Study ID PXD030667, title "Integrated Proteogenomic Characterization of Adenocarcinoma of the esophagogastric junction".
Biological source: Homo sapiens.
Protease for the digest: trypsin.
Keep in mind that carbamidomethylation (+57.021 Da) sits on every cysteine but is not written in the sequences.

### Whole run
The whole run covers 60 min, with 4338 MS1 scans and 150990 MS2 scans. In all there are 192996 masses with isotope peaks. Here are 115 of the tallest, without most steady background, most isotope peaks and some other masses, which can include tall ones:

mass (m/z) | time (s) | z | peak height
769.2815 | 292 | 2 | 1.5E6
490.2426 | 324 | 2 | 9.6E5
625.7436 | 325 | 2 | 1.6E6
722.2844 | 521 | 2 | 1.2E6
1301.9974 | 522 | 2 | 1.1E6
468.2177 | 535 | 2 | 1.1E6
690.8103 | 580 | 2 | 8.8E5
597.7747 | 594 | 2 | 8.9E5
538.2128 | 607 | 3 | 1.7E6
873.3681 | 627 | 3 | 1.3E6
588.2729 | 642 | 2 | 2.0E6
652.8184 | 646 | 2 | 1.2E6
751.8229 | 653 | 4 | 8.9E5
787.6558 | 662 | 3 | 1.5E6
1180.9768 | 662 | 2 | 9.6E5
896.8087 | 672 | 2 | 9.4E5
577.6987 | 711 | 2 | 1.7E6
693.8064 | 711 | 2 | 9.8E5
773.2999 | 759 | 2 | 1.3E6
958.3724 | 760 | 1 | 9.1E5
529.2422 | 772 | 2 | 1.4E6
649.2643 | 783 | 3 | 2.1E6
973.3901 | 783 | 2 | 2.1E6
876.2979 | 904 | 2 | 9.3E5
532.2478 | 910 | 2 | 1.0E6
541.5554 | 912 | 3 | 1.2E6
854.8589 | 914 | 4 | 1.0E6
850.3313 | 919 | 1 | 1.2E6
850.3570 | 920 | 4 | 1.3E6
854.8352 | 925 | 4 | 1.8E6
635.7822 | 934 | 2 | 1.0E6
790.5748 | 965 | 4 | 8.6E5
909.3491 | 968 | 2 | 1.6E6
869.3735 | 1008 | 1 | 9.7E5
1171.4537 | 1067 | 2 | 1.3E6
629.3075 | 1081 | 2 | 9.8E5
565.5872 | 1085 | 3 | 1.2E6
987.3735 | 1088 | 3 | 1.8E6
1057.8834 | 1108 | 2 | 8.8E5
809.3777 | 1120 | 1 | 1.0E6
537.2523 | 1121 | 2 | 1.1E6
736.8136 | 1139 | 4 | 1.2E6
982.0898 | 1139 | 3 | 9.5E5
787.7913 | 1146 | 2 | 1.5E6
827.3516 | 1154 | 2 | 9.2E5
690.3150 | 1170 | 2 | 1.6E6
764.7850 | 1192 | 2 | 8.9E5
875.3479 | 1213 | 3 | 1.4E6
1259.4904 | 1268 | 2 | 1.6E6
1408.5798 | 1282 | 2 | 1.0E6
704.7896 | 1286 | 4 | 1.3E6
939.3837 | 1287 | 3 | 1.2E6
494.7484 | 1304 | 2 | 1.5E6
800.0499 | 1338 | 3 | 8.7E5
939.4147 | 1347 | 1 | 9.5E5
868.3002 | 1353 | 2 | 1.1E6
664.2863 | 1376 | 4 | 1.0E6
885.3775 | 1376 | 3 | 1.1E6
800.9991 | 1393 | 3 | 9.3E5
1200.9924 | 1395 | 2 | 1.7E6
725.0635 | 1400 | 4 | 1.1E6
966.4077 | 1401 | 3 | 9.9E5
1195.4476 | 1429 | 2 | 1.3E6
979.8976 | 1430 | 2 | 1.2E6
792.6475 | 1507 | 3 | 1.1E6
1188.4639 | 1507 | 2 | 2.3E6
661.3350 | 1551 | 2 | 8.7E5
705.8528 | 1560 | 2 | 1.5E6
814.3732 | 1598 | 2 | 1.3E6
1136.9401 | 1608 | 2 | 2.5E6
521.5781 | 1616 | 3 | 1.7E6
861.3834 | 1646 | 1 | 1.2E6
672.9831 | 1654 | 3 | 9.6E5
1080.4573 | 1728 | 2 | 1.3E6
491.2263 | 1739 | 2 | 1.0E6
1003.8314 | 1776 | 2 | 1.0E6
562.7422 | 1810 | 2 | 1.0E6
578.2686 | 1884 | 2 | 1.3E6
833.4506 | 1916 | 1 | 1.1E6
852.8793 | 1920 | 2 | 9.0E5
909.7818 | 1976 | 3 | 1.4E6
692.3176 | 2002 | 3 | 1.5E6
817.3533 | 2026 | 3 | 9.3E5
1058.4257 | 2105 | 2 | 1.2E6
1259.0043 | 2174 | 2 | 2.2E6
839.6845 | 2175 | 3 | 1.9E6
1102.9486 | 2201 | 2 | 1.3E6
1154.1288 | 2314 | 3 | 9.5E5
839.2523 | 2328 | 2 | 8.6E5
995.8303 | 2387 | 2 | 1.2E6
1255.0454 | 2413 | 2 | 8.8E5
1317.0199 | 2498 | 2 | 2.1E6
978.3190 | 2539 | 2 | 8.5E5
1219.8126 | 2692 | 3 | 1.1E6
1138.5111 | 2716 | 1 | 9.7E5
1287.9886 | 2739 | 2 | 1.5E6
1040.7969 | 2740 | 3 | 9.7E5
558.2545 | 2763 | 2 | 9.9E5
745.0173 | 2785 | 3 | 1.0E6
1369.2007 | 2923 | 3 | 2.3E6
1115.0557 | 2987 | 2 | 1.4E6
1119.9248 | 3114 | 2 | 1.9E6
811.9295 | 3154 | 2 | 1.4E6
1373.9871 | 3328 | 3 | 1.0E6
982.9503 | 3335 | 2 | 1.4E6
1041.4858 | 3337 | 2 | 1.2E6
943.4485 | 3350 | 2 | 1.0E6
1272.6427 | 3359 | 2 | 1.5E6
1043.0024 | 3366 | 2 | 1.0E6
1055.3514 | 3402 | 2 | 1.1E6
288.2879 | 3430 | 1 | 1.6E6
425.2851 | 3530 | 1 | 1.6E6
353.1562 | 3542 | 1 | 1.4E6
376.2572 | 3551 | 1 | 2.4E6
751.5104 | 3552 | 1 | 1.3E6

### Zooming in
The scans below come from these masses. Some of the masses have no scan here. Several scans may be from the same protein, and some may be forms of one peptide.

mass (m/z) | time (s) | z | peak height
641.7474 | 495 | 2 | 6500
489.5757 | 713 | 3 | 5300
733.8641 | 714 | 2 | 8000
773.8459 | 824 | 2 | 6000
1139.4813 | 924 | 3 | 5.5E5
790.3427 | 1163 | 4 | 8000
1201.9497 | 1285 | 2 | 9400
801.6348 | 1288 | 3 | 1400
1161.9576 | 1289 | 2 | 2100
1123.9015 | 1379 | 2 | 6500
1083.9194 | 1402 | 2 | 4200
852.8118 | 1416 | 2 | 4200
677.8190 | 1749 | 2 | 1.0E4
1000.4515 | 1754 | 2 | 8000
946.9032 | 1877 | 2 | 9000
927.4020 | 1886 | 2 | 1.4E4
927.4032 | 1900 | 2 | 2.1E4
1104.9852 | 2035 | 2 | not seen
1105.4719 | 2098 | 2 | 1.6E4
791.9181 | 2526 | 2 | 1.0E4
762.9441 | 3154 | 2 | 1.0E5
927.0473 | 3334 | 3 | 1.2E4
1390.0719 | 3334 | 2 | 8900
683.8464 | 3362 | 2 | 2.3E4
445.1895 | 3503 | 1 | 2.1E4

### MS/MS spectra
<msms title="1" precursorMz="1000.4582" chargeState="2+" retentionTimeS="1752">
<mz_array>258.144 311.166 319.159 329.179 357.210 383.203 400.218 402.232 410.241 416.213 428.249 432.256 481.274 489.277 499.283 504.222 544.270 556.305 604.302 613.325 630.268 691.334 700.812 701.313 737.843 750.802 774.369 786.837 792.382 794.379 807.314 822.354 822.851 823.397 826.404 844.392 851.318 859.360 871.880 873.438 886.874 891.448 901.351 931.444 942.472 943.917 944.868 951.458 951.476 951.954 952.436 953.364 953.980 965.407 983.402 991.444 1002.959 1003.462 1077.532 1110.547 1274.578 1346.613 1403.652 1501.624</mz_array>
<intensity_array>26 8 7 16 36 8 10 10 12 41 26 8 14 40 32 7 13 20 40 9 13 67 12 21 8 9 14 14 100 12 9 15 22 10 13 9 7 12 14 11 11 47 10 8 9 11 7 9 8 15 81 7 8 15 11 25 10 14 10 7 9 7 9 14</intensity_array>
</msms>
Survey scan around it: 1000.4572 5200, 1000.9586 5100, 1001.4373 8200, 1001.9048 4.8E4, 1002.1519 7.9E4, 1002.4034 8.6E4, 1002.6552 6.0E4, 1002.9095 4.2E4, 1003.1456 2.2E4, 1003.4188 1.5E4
Best hit: SAVVAAGGGS[Phospho]SGQVTSN[Deamidated]GSIGR [90%]
Source protein: Putative lipid scramblase CLPTM1 (CLPTM1, O96005)
Assignments: b3 (258.14), int(QVT) (329.18), b4 (357.21), b5-H2O (410.24), int(QVTS) (416.21), b5 (428.25), y4 (432.26), b6-H2O (481.27), y5 (489.28), b6 (499.28), b7 (556.31), y6 (604.30), b8 (613.33), y7 (691.33), y17-H3PO4(2+) (737.84), y8-H2O (774.37), y17(2+) (786.84), y8 (792.38), y18(2+) (822.35), y18(2+) iso1 (822.85), b11-H3PO4 (826.40), y19(2+) (871.88), y9-H2O (873.44), y9 (891.45), parent-H3PO4(2+) (951.48), parent-H2O(2+) (991.44), b14-H3PO4 (1110.55), y15-H3PO4 (1346.61), y16-H3PO4 (1403.65), y16 (1501.62)

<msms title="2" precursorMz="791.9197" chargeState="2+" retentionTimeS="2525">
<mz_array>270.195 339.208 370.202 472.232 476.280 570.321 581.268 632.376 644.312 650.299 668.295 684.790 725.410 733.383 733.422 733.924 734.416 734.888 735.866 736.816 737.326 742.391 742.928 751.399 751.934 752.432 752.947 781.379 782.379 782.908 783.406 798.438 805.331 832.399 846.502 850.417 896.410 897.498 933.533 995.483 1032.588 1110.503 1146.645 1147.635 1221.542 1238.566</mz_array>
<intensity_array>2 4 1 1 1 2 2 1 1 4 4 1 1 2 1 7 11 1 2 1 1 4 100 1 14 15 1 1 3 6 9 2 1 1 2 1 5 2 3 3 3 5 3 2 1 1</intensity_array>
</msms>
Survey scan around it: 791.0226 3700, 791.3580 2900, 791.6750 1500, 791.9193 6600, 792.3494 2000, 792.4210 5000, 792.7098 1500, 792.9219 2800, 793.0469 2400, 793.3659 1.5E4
Best hit: RLS[Phospho]NVSLTGVSTIR [99%]
Source protein: Serine/threonine-protein kinase D1 (PRKD1, Q15139)
Assignments: b2 (270.20), b3-H3PO4 (339.21), y4 (476.28), y6 (632.38), b5 (650.30), y7 (733.42), b6 (737.33), parent-H3PO4(2+) (742.93), b7-H3PO4 (752.43), parent-H2O(2+) (782.91), parent-NH3(2+) (783.41), b7-H2O (832.40), y8 (846.50), b7 (850.42), y9 (933.53), y10 (1032.59), y11 (1146.65)

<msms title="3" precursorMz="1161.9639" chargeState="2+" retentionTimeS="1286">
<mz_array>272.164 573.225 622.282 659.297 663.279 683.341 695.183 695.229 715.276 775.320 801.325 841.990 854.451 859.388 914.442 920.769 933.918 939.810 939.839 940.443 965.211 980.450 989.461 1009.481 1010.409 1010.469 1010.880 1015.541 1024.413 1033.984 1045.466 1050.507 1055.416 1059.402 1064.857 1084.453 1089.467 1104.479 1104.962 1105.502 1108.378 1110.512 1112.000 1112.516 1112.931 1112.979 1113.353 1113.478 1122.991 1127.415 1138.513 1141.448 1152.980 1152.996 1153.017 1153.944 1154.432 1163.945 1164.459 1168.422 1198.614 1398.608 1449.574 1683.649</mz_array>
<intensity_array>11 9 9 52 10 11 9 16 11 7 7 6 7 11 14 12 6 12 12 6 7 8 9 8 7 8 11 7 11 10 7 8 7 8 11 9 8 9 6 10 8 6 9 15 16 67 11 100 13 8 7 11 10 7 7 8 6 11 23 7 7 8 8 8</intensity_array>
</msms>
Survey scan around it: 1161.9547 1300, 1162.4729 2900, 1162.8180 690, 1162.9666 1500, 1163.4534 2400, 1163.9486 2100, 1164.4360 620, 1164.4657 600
Best hit: RGPAETAAADS[Phospho]EPDTDPEEER [85%]; else RGPAETAAADSEPDT[Phospho]DPEEER [5%]
Source protein: F-box only protein 31 (FBXO31, Q5XUX0)
Assignments (top candidate): y5 (659.30), b7 (683.34), b15(2+) (775.32), b10 (940.44), b11-H3PO4 (1009.48), b19(2+) (1010.41), y19(2+) (1055.42), parent-H3PO4(2+) (1112.98), parent-H3PO4(2+) iso1 (1113.48), b12-H3PO4 (1138.51), parent-H2O(2+) (1152.98)

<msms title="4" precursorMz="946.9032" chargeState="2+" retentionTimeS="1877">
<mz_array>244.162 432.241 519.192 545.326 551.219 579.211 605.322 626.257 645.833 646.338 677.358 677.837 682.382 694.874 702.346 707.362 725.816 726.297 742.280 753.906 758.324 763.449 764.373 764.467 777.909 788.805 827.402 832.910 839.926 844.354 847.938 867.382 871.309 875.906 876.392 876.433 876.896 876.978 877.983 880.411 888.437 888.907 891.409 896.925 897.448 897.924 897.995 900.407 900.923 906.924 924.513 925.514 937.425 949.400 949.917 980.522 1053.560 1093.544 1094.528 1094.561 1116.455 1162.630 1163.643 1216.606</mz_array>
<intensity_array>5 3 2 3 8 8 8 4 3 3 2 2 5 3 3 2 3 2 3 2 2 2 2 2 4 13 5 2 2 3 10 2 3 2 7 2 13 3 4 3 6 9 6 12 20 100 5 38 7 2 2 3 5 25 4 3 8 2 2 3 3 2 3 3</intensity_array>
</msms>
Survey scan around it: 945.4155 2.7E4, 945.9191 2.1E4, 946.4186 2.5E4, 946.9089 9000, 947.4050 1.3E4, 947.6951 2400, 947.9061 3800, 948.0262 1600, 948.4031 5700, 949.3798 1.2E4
Best hit: AS[Phospho]EN[Deamidated]GHYELEHLSTPK [75%]
Source protein: Snurportin-1 (SNUPN, O95149), if the peptide is right
Assignments: y2 (244.16), y4 (432.24), y5 (545.33), b6-H3PO4 (579.21), y6 (682.38), b13-H3PO4(2+) (725.82), b7-H3PO4 (742.28), b8-H3PO4 (871.31), parent-H3PO4(2+) (897.92), y8 (924.51), y9 (1053.56), y10 (1216.61)

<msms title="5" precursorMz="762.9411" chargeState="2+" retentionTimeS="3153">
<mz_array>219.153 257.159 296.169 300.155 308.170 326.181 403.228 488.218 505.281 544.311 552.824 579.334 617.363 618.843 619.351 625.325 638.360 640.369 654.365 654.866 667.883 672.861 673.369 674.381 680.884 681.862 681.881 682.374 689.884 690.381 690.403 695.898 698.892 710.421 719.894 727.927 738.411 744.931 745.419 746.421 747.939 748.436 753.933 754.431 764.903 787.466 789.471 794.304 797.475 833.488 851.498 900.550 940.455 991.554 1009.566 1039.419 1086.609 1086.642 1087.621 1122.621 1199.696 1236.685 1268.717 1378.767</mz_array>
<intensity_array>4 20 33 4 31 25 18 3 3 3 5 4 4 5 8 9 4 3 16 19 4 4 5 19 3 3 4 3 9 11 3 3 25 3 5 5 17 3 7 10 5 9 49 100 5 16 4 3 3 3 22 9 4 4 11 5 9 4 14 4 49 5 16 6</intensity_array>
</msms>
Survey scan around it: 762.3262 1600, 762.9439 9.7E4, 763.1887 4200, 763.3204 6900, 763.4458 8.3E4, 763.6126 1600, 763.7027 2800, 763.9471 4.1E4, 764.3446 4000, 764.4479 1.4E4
Best hit: KQS[Dehydrated]LGELIGTLNAAK [90%]
Source protein: Triosephosphate isomerase (TPI1, P60174)
Assignments: b2 (257.16), int(LGE) (300.16), b3-H2O (308.17), b3 (326.18), y4 (403.23), b10(2+) (505.28), b11-H2O(2+) (552.82), y6 (617.36), b12(2+) (618.84), b6 (625.33), b13(2+) (654.37), b13(2+) iso1 (654.87), y7 (674.38), b14-H2O(2+) (680.88), b14(2+) (689.88), y14-NH3(2+) (690.38), y14(2+) (698.89), a7 (710.42), b7 (738.41), parent-H2O(2+) (753.93), parent-NH3(2+) (754.43), y8 (787.47), b8-H2O (833.49), b8 (851.50), y9 (900.55), b10-H2O (991.55), b10 (1009.57), y11 (1086.61), y12 (1199.70), b12 (1236.69), y13 (1268.72), b14 (1378.77)

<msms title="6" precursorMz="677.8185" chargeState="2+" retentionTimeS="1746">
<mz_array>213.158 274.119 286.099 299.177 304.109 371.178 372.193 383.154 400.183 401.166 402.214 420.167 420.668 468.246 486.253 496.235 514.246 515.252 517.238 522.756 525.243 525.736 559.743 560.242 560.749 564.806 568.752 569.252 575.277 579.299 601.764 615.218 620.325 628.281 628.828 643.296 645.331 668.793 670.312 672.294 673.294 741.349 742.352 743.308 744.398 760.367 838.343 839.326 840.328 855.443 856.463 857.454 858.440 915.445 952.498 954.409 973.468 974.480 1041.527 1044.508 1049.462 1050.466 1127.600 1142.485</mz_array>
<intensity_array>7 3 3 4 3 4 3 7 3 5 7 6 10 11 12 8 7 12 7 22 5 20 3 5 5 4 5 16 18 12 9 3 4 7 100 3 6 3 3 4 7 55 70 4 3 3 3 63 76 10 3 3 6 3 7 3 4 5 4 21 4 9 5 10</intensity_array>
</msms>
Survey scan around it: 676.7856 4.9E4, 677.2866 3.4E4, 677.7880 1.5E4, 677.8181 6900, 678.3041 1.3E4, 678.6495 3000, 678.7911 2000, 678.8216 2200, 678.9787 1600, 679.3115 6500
Best hit: VIADNVKDWS[Phospho]K [99%]
Source protein: Triosephosphate isomerase (TPI1, P60174)
Assignments: b2 (213.16), y3-H3PO4 (402.21), b5-NH3 (496.24), y4-H3PO4 (517.24), y9-H3PO4(2+) (522.76), y10-H3PO4(2+) (579.30), y4 (615.22), y10(2+) (628.28), parent-H3PO4(2+) (628.83), y5-H3PO4 (645.33), y5 (743.31), y6-H3PO4 (744.40), b8 (855.44), y7-H3PO4 (858.44), y8-H3PO4 (973.47), b9 (1041.53), y9-H3PO4 (1044.51), y9 (1142.49)

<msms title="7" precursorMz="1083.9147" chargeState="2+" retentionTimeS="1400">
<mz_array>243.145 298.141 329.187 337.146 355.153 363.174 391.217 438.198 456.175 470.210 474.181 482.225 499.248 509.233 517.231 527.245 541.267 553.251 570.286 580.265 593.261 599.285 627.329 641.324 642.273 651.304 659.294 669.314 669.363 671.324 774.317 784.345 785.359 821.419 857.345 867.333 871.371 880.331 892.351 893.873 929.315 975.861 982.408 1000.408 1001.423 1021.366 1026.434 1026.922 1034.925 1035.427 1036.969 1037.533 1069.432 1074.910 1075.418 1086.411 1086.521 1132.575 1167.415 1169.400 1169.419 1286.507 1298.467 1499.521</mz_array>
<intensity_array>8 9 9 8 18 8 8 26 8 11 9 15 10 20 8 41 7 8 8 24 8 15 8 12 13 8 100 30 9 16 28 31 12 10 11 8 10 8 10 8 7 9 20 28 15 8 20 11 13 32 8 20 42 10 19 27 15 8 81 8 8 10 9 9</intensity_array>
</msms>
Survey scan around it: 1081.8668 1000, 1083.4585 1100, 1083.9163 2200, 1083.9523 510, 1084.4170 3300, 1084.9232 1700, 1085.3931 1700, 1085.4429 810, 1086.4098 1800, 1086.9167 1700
Compared with scan 3, this peptide measures about 156.10 Da lighter. Shared peaks include scan 3's y5. Moved by the same mass: that scan's b7 to 527.25 (b6 here), b10 to 784.35 (b9 here).
Best hit: GPAETAAADSEPDT[Phospho]DPEEER [90%]
Source protein: F-box only protein 31 (FBXO31, Q5XUX0)
Assignments: b4-H2O (337.15), b4 (355.15), b5-H2O (438.20), a6 (499.25), b6-H2O (509.23), b6 (527.25), b7-H2O (580.27), a8 (641.32), y5-NH3 (642.27), b8-H2O (651.30), y5 (659.29), b8 (669.31), y6 (774.32), b9 (784.35), y7-H3PO4 (857.35), b10 (871.37), b11-H2O (982.41), b11 (1000.41), parent-H3PO4(2+) (1034.93), parent-H3PO4(2+) iso1 (1035.43), y9-H3PO4 (1069.43), parent-H2O(2+) (1074.91), parent-NH3(2+) (1075.42), y9 (1167.42)

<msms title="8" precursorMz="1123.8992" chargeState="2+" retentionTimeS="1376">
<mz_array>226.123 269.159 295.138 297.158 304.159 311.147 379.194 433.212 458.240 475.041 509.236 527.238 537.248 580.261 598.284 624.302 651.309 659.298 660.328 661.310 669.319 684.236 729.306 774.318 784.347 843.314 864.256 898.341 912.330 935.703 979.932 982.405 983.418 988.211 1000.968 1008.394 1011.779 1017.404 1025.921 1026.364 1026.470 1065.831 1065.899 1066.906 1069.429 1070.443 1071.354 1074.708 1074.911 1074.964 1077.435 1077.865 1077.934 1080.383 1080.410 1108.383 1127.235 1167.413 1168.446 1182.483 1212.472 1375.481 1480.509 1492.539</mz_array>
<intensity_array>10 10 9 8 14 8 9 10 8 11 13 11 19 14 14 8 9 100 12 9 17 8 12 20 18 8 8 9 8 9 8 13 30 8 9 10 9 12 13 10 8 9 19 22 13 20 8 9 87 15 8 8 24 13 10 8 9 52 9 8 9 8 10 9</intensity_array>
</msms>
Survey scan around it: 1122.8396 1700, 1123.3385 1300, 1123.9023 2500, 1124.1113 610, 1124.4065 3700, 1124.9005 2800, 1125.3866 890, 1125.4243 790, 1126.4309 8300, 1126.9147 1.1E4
Against scan 7, this peptide measures about 79.97 Da heavier. The peaks in common include that scan's b6, b8, b9, y5, y6 and y9. Shifted by that mass: that scan's b11 to 1080.38.
Best hit: GPAETAAADS[Phospho]EPDT[Phospho]DPEEER [98%]
Source protein: F-box only protein 31 (FBXO31, Q5XUX0)
Assignments: b3 (226.12), y2 (304.16), y3 (433.21), b6-H2O (509.24), b6 (527.24), b7-H2O (580.26), b7 (598.28), b8-H2O (651.31), y5 (659.30), b8 (669.32), y6 (774.32), b9 (784.35), b11-H3PO4 (982.41), y9-H3PO4 (1069.43), parent-H3PO4(2+) (1074.91), b11 (1080.38), y9 (1167.41), b14-H3PO4 (1375.48), y12-H3PO4 (1480.51)

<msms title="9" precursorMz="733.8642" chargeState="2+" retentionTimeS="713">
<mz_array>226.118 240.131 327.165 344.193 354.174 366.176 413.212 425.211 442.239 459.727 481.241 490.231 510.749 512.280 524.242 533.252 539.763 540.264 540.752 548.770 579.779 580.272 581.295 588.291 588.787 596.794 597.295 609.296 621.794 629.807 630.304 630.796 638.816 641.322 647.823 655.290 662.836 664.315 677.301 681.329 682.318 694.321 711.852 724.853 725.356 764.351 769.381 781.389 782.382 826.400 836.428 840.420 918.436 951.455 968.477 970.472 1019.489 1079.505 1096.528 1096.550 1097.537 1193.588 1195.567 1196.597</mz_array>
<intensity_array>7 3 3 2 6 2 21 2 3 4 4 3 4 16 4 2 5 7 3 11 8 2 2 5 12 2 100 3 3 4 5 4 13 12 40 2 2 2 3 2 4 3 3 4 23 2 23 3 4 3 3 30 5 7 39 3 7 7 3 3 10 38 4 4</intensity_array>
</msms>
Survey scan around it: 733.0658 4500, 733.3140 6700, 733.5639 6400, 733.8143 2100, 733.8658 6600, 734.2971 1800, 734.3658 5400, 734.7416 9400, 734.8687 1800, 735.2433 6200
Best hit: TATPQQAQEVHEK [99%]
Source protein: Triosephosphate isomerase (TPI1, P60174)
Assignments: int(PQ) (226.12), int(TPQ) (327.17), int(PQQ) (354.17), int(EVH) (366.18), y3 (413.21), int(PQQA) (425.21), b5-H2O (481.24), y4 (512.28), y9-H2O(2+) (539.76), y9-NH3(2+) (540.26), y9(2+) (548.77), y10-H2O(2+) (588.29), y10-NH3(2+) (588.79), y10(2+) (597.30), b6-H2O (609.30), y11-H2O(2+) (638.82), y5 (641.32), y11(2+) (647.82), parent-H2O(2+) (724.85), parent-NH3(2+) (725.36), y6 (769.38), b8 (826.40), y7 (840.42), y8-NH3 (951.46), y8 (968.48), y9-NH3 (1079.51), y9 (1096.53), y10 (1193.59)

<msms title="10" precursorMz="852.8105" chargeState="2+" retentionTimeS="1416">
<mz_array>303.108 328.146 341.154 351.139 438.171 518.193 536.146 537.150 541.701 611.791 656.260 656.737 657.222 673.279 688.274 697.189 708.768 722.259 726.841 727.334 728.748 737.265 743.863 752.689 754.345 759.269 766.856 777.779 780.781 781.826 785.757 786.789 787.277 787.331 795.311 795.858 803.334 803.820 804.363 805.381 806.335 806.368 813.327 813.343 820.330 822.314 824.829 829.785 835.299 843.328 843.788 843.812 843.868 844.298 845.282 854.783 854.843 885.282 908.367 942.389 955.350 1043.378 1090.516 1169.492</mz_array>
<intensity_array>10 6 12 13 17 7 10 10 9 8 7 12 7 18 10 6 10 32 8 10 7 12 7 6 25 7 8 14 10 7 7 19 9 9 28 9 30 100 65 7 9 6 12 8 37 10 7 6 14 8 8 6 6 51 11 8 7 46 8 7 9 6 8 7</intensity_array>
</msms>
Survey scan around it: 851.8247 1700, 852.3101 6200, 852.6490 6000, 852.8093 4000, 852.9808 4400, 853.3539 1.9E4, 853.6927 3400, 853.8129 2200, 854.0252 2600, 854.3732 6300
Best hit: GSSHS[Phospho]PDHPGCLMEN [98%]
Source protein: Snurportin-1 (SNUPN, O95149)
Assignments: b4-H2O (351.14), b5-H3PO4 (438.17), b5 (536.15), b12(2+) (656.74), b13-H3PO4(2+) (673.28), y12-H3PO4(2+) (688.27), b13(2+) (722.26), y12-NH3(2+) (728.75), y12(2+) (737.27), b14-H2O(2+) (777.78), y13(2+) (780.78), b14(2+) (786.79), parent-H3PO4(2+) (803.82), y7 (820.33), parent-H2O(2+) (843.81), parent-NH3(2+) (844.30), b8 (885.28)

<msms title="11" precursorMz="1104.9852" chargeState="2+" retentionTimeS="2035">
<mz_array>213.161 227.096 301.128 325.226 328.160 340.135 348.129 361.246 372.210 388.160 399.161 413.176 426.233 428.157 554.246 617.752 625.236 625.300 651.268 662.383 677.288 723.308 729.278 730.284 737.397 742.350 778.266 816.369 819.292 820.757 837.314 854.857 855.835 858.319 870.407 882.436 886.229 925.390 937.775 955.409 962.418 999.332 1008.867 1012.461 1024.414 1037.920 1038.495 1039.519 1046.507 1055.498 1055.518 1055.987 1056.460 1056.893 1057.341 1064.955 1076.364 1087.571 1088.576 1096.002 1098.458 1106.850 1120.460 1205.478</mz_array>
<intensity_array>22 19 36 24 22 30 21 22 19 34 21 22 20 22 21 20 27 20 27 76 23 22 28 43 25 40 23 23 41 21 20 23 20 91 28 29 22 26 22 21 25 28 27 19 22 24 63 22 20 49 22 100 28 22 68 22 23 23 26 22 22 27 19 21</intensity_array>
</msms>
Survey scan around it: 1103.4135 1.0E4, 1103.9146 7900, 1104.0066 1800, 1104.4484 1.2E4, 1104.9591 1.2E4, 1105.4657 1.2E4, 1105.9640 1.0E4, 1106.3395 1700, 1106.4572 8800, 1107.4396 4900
Best hit: HYSPEDEPS[Phospho]PEAQPIAAYK [85%]; else HYSPEDEPSPEAQPIAAY[Phospho]K [5%]
Source protein: Uncharacterized protein FLJ45252 (Q6ZSR9)
Assignments (top candidate): b2 (301.13), b3 (388.16), y6 (662.38), b6 (729.28), b7 (858.32), parent-H3PO4(2+) (1055.99), y10 (1087.57), y10 iso1 (1088.58)

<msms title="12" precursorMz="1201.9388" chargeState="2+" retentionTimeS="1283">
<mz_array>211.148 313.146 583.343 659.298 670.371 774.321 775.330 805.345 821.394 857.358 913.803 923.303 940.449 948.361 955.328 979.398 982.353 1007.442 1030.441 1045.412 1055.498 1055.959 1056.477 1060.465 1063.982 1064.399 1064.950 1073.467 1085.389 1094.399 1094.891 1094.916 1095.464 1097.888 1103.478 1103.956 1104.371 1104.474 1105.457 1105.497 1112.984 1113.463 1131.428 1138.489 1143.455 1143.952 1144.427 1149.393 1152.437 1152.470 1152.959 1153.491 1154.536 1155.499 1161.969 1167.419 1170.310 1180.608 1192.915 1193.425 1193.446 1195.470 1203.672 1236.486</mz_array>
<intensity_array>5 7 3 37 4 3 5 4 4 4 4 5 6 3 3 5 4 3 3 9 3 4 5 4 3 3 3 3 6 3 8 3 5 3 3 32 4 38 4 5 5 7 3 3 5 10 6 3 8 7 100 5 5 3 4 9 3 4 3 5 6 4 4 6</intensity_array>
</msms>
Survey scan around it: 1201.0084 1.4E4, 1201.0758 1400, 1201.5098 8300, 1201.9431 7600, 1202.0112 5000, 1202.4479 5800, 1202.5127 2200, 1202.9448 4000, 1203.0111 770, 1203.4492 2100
Compared with scan 8, the neutral mass is about 156.08 Da heavier. Shared peaks include scan 8's y5, y6 and y9. Shifted by that mass: scan 8's b11 to 1236.49 (b12 here).
Best hit: RGPAETAAADS[Phospho]EPDT[Phospho]DPEEER [90%]
Source protein: F-box only protein 31 (FBXO31, Q5XUX0)
Assignments: y5 (659.30), y6 (774.32), y7-H3PO4 (857.36), b10 (940.45), y7 (955.33), y9-H2O (1149.39), parent-H3PO4(2+) (1152.96), y9 (1167.42), parent-NH3(2+) (1193.45), b12 (1236.49)

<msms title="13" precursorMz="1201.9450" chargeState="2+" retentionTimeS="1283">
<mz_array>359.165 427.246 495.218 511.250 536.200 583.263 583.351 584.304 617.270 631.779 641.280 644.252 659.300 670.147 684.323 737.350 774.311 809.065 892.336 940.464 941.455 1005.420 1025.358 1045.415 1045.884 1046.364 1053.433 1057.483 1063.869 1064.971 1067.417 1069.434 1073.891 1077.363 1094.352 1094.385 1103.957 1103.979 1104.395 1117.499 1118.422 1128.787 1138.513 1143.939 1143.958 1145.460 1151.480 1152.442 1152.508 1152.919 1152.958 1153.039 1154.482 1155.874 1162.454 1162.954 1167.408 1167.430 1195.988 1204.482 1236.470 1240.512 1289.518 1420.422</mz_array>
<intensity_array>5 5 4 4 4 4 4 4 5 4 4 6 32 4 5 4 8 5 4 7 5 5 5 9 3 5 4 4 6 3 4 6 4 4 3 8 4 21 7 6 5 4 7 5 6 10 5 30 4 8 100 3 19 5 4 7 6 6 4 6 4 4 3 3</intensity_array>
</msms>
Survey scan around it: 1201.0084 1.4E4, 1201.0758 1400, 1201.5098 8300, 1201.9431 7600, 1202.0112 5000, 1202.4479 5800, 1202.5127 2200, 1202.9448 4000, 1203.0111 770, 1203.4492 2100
Same precursor as scan 12 and at about the same time. Shared peaks include that scan's b10, b12, y5, y6 and y9.
Best hit: RGPAETAAADS[Phospho]EPDT[Phospho]DPEEER [60%]
Source protein: F-box only protein 31 (FBXO31, Q5XUX0), if the peptide is right
Assignments: y5-H2O (641.28), y5 (659.30), b8-NH3 (737.35), y6 (774.31), b10 (940.46), y9-H3PO4 (1069.43), b12-H3PO4 (1138.51), parent-H3PO4(2+) (1152.96), y9 (1167.43), b12 (1236.47)

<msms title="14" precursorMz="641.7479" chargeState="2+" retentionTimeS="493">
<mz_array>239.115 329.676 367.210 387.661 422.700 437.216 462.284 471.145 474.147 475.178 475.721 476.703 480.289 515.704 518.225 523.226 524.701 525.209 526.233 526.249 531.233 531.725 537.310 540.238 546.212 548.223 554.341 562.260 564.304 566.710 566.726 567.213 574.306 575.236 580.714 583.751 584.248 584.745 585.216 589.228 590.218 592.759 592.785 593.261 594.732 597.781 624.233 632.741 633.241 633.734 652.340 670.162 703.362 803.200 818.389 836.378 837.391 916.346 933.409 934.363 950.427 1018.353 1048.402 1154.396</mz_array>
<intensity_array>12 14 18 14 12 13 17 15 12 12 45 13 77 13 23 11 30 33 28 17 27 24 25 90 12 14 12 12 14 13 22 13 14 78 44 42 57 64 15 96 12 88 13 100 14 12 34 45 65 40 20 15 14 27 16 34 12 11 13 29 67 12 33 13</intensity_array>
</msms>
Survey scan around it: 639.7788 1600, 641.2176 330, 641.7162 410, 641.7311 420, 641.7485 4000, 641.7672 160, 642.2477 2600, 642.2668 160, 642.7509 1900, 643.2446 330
Best hit: KHTLGDS[Phospho]DNES [99%]
Source protein: Ferritin heavy chain (FTH1, P02794)
Assignments: int(HT) (239.12), b3 (367.21), b4-H2O (462.28), b9-H3PO4(2+) (475.72), b4 (480.29), b9-H2O(2+) (515.70), b9(2+) (524.70), b5 (537.31), b10-H3PO4(2+) (540.24), b10-NH3(2+) (580.71), b10(2+) (589.23), parent-H3PO4(2+) (592.76), parent-H3PO4(2+) iso1 (593.26), parent-H2O(2+) (632.74), parent-NH3(2+) (633.24), b6 (652.34), y7 (803.20), b8-H3PO4 (836.38), b8-H2O (916.35), b8 (934.36), b9-H3PO4 (950.43), b9 (1048.40), y10 (1154.40)

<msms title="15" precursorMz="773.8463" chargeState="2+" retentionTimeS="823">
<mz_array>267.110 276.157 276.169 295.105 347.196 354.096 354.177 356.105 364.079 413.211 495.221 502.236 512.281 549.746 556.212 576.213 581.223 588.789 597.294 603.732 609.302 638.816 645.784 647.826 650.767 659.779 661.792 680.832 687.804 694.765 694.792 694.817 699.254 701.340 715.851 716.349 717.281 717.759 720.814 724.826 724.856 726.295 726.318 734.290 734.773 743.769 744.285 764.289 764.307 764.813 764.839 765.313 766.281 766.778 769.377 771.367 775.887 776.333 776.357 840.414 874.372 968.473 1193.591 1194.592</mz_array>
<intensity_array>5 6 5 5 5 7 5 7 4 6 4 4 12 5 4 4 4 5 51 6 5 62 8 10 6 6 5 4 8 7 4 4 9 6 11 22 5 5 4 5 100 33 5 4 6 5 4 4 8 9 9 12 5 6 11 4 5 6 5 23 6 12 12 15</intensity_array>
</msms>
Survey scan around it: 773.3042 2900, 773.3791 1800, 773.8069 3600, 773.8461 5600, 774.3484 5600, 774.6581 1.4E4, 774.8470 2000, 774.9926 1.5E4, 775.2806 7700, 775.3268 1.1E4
Relative to scan 9, this peptide measures about 79.96 Da heavier. Shared peaks include scan 9's y3, y4, y6, y7, y8, y10 and y10(2+). Moved by the same mass, divided by the ion's charge: that scan's y11(2+) to 687.80.
Best hit: TAT[Phospho]PQQAQEVHEK [95%]
Source protein: Triosephosphate isomerase (TPI1, P60174)
Assignments: y2 (276.16), int(PQQ) (354.18), y3 (413.21), y4 (512.28), y10(2+) (597.29), y11-H3PO4(2+) (638.82), y11(2+) (687.80), parent-H3PO4(2+) (724.86), parent-H2O(2+) (764.84), y6 (769.38), y7 (840.41), y8 (968.47), y10 (1193.59), y10 iso1 (1194.59)

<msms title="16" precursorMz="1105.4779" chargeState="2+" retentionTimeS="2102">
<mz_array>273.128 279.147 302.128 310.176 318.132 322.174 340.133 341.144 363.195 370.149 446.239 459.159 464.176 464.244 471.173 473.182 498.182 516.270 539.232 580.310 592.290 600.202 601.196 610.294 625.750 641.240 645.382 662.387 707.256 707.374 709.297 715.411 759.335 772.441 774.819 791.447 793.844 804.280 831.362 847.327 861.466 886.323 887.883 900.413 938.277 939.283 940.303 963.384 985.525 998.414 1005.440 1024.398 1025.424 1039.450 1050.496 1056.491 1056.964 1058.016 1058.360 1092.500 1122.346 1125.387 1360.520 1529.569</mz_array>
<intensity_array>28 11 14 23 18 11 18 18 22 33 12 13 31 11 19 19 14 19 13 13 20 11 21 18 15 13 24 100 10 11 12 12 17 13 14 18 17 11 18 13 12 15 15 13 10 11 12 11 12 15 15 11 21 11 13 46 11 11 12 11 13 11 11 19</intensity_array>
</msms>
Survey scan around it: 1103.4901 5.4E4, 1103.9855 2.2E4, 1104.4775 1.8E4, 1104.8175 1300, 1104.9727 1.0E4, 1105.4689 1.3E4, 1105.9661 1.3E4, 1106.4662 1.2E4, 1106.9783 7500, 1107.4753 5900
Best hit: HYS[Phospho]PEDEPSPEAQPIAAYK picked at isotope +1 [40%]
Source protein: Uncharacterized protein FLJ45252 (Q6ZSR9), if the peptide is right
Assignments: y2 (310.18), b3-H3PO4 (370.15), int(PEDE) (471.17), b11-H3PO4(2+) (625.75), y6 (662.39), y8 (861.47), b7 (938.28), b7 iso1 (939.28), b9-H3PO4 (1024.40), b13-H2O (1529.57)

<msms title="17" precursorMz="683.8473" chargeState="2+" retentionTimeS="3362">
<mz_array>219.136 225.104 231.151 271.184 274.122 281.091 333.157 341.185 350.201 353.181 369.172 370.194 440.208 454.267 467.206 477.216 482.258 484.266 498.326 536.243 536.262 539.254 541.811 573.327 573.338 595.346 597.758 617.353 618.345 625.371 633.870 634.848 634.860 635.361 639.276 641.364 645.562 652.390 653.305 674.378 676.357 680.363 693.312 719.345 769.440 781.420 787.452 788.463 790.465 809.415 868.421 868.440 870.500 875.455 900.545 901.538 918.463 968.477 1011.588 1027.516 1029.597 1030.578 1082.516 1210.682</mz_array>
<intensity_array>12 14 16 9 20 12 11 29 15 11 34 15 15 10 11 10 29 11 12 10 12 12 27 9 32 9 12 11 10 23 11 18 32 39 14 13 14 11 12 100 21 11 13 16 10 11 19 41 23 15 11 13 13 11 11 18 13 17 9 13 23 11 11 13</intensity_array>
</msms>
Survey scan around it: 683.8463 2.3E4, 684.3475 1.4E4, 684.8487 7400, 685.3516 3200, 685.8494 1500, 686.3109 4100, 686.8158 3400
Compared with scan 5, the neutral mass is about 158.19 Da lighter. Shared peaks include scan 5's y6, y7, y8 and y9. Moved by the same mass: scan 5's b8 to 693.31 (b6 here).
Best hit: S[Phospho]LGELIGTLNAAK [99%]
Source protein: Triosephosphate isomerase (TPI1, P60174)
Assignments: b2 (281.09), b4-H3PO4 (369.17), b5-H3PO4 (482.26), b6-H3PO4 (595.35), y6 (617.35), parent-H3PO4(2+) (634.86), parent-H3PO4(2+) iso1 (635.36), y7 (674.38), b6 (693.31), y8-H2O (769.44), y8 (787.45), y9 (900.55), y10-H2O (1011.59), y10 (1029.60)

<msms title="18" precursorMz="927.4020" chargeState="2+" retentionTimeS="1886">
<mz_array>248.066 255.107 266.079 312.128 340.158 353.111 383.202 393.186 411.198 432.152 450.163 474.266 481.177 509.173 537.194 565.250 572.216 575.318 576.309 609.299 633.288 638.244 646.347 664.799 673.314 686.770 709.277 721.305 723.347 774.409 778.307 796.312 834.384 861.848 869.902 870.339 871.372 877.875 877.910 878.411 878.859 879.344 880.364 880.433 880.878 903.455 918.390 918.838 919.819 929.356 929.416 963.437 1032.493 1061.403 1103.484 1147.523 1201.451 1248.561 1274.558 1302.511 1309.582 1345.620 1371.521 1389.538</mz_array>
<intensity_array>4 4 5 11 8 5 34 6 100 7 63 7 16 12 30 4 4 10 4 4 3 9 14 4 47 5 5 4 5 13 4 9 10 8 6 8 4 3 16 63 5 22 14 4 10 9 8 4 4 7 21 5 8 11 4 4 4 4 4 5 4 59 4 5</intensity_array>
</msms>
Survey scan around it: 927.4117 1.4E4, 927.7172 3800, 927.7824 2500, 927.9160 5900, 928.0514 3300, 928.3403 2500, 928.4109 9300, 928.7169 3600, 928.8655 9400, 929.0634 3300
Best hit: AS[Phospho]GGGVPTDEEQATGLER [99%]
Source protein: Cytochrome c oxidase subunit 5B, mitochondrial (COX5B, P10606)
Assignments: b4-H3PO4 (255.11), b5-H3PO4 (312.13), b6-H3PO4 (411.20), y4 (474.27), a6 (481.18), b6 (509.17), y10-H2O(2+) (565.25), int(PTDEE) (572.22), y5 (575.32), b8-H3PO4 (609.30), y6 (646.35), y12-NH3(2+) (664.80), y12(2+) (673.31), y7 (774.41), parent-H3PO4(2+) (878.41), y8 (903.46), parent-H2O(2+) (918.39), y9 (1032.49), y10 (1147.52), y11 (1248.56), y12 (1345.62)

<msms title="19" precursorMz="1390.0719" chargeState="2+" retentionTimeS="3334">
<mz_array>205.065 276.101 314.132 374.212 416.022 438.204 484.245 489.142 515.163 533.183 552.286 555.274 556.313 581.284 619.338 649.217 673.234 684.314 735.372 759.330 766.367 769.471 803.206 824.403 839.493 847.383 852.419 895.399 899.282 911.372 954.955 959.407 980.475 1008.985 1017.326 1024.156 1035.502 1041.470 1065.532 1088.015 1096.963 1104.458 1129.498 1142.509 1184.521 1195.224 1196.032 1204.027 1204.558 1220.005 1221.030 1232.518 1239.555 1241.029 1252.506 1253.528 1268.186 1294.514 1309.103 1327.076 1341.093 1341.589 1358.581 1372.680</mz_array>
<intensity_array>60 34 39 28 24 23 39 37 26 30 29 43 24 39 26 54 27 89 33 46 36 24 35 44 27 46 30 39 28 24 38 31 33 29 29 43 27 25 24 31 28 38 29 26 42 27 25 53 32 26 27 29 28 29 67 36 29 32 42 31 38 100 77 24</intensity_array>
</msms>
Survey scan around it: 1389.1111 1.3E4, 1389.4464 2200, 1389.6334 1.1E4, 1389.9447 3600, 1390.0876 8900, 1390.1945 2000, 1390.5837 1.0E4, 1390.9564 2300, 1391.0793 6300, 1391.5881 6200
Best hit: M[Oxidation]GAPESGLAEYLFDKHTLGDS[Phospho]DNES [65%]; else M[Oxidation]GAPESGLAEYLFDKHT[Phospho]LGDSDNES [20%]
Source protein: Ferritin heavy chain (FTH1, P02794)
Assignments (top candidate): b2 (205.07), b3 (276.10), int(PES) (314.13), y5-H3PO4 (533.18), int(PESGLA) (555.27), b8 (759.33), b9-CH4SO (766.37), y7 (803.21), y8-NH3 (899.28), b10 (959.41), b18-NH3(2+) (980.48), b19-NH3(2+) (1008.99), y9 (1017.33), b11-H2O (1104.46), y11-H3PO4 (1184.52), y22(2+) (1252.51), parent-H3PO4(2+) (1341.09), parent-H3PO4(2+) iso1 (1341.59)

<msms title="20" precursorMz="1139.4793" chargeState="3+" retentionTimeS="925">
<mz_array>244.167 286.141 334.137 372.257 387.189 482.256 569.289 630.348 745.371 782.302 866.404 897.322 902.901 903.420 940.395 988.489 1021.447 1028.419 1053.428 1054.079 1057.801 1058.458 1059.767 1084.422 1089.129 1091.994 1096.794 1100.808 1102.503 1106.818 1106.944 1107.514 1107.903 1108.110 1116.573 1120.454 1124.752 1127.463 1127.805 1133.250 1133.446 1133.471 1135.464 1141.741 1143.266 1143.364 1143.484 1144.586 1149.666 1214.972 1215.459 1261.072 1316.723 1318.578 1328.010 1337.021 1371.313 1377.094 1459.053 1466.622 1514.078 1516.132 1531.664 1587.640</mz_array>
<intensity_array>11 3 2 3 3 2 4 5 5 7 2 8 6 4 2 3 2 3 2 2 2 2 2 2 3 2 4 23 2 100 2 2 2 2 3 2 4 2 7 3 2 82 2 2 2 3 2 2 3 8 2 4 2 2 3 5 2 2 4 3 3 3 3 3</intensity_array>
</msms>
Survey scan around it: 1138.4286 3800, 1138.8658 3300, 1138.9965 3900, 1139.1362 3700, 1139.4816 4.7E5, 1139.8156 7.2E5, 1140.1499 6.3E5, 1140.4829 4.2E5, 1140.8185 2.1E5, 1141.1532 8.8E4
Best hit: no peptide assigned

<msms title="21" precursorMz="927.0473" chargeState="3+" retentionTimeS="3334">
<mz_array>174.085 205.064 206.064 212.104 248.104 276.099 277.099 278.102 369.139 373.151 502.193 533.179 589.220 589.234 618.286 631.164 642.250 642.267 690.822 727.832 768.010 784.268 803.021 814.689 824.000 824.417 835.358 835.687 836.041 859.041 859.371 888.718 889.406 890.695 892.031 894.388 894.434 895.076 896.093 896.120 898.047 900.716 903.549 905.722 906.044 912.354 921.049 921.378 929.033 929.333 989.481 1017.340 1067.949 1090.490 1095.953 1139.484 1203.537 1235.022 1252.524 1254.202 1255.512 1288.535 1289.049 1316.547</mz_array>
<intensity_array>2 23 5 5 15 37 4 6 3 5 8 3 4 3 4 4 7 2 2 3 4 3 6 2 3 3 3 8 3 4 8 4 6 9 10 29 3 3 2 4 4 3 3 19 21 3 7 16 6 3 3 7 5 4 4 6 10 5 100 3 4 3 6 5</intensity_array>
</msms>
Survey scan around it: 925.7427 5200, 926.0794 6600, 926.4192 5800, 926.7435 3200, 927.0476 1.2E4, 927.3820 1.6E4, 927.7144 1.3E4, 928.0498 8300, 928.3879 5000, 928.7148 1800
Best hit: M[Oxidation]GAPESGLAEYLFDKHTLGDS[Phospho]DNES [40%]; else M[Oxidation]GAPESGLAEYLFDKHTLGDSDNES[Phospho] [40%]; else M[Oxidation]GAPESGLAEYLFDKHT[Phospho]LGDSDNES [10%]
Source protein: Ferritin heavy chain (FTH1, P02794)
Assignments (top candidate): b2 (205.06), a3 (248.10), b3 (276.10), b4 (373.15), b5 (502.19), y5-H3PO4 (533.18), b6 (589.23), y5 (631.16), parent-H3PO4(3+) (894.39), parent-CH4SO(3+) (905.72), parent-H2O(3+) (921.05), parent-NH3(3+) (921.38), y9 (1017.34), y20-H3PO4(2+) (1090.49), y19(2+) (1095.95), y20(2+) (1139.48), y22-H3PO4(2+) (1203.54), y22(2+) (1252.52), y24(2+) (1316.55)

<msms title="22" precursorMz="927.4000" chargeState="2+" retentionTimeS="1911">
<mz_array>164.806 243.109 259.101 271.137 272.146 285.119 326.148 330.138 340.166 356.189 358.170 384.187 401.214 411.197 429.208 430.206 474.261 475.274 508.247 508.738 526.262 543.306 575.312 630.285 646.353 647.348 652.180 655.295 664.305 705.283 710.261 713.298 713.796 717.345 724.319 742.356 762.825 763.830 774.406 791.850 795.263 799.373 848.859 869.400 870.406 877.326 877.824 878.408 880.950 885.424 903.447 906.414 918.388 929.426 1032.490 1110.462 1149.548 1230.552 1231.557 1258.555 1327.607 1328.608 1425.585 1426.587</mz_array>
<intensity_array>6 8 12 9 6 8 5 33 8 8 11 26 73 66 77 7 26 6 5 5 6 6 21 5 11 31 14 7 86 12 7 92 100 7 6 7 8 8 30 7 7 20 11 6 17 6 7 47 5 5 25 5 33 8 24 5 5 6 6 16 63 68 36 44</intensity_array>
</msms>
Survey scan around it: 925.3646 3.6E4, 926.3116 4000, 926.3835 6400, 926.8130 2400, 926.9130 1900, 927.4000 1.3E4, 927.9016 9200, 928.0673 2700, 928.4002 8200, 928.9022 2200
Same precursor as scan 18 and at about the same time. A modification may sit on another residue here, which would move the fragments between the two sites. Shared peaks include that scan's y4, y5, y6, y7, y8 and y9.
Best hit: ASGGGVPT[Phospho]DEEQATGLER [99%]
Source protein: Cytochrome c oxidase subunit 5B, mitochondrial (COX5B, P10606)
Assignments: int(SGGG) (259.10), int(GGGV) (271.14), b5 (330.14), int(QATG) (358.17), a6 (401.21), b6-H2O (411.20), b6 (429.21), y4 (474.26), b7-H2O (508.25), b7 (526.26), y5 (575.31), y6 (646.35), int(PT[Phospho]DEE) (652.18), y12-H3PO4(2+) (664.31), y12(2+) (713.30), y12(2+) iso1 (713.80), b9-H3PO4 (724.32), y14-H3PO4(2+) (742.36), y13(2+) (762.83), y7 (774.41), y16-H3PO4(2+) (799.37), parent-H3PO4(2+) (878.41), y8 (903.45), parent-H2O(2+) (918.39), y9 (1032.49), b12-H3PO4 (1110.46), y11-H3PO4 (1230.55), y11-H3PO4 iso1 (1231.56), y12-H3PO4 (1327.61), y12-H3PO4 iso1 (1328.61), y12 (1425.59), y12 iso1 (1426.59)

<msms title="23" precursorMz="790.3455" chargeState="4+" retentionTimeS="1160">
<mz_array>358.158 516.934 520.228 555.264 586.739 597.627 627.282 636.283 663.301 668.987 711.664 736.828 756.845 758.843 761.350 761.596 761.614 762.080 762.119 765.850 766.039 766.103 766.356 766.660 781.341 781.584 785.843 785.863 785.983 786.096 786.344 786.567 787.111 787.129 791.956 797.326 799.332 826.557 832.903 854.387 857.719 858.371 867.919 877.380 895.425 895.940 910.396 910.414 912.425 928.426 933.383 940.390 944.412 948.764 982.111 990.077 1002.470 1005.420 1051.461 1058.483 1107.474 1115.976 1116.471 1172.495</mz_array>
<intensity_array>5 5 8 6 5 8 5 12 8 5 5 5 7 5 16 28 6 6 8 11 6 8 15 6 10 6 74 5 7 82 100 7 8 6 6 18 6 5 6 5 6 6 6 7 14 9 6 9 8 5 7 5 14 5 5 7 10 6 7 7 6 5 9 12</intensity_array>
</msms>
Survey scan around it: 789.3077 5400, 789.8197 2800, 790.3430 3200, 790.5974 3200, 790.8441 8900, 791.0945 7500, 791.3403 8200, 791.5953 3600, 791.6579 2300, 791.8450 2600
Best hit: unknown

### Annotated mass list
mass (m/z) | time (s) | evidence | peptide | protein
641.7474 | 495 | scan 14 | KHTLGDS[Phospho]DNES | FTH1
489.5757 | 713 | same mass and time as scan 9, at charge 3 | TATPQQAQEVHEK | TPI1
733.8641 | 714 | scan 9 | TATPQQAQEVHEK | TPI1
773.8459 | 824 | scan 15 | TAT[Phospho]PQQAQEVHEK | TPI1
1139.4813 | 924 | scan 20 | not assigned | -
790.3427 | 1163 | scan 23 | not assigned | -
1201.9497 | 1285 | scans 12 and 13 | RGPAETAAADS[Phospho]EPDT[Phospho]DPEEER | FBXO31
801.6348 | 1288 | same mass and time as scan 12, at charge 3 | RGPAETAAADS[Phospho]EPDT[Phospho]DPEEER | FBXO31
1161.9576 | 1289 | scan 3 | RGPAETAAADS[Phospho]EPDTDPEEER (site uncertain) | FBXO31
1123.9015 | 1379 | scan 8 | GPAETAAADS[Phospho]EPDT[Phospho]DPEEER | FBXO31
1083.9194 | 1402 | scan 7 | GPAETAAADSEPDT[Phospho]DPEEER | FBXO31
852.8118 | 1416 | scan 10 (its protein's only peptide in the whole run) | GSSHS[Phospho]PDHPGCLMEN | SNUPN (rests on one peptide)
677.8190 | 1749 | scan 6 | VIADNVKDWS[Phospho]K | TPI1
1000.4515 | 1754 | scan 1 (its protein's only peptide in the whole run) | SAVVAAGGGS[Phospho]SGQVTSN[Deamidated]GSIGR | CLPTM1 (rests on one peptide)
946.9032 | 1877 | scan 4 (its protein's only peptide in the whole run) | AS[Phospho]EN[Deamidated]GHYELEHLSTPK (uncertain) | SNUPN, if the peptide is right (rests on one peptide)
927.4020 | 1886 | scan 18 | AS[Phospho]GGGVPTDEEQATGLER | COX5B
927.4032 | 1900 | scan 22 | ASGGGVPT[Phospho]DEEQATGLER | COX5B
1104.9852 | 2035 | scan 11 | HYSPEDEPS[Phospho]PEAQPIAAYK (site uncertain) | Uncharacterized protein FLJ45252 (Q6ZSR9)
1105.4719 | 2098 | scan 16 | HYS[Phospho]PEDEPSPEAQPIAAYK picked at isotope +1 (only a guess) | Uncharacterized protein FLJ45252 (Q6ZSR9), if the peptide is right
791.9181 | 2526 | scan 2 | RLS[Phospho]NVSLTGVSTIR | PRKD1
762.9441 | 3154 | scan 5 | KQS[Dehydrated]LGELIGTLNAAK | TPI1
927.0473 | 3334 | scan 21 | M[Oxidation]GAPESGLAEYLFDKHTLGDS[Phospho]DNES (site uncertain) | FTH1
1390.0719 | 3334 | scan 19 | M[Oxidation]GAPESGLAEYLFDKHTLGDS[Phospho]DNES (site uncertain) | FTH1
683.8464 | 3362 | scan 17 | S[Phospho]LGELIGTLNAAK | TPI1
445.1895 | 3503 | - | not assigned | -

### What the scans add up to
- Scans 3, 7, 8 and 12: 2 peptides of F-box only protein 31 (FBXO31, Q5XUX0). These scans cover residues 23-43 of its 539 residues. Scan 13 may belong here too.
- Scans 5, 6, 9, 15 and 17: 4 peptides of Triosephosphate isomerase (TPI1, P60174). These scans cover residues 19-33, 150-160 and 176-188 of its 249 residues.
- Scans 14, 19 and 21: 2 peptides of Ferritin heavy chain (FTH1, P02794). These scans cover residues 159-183 of its 183 residues.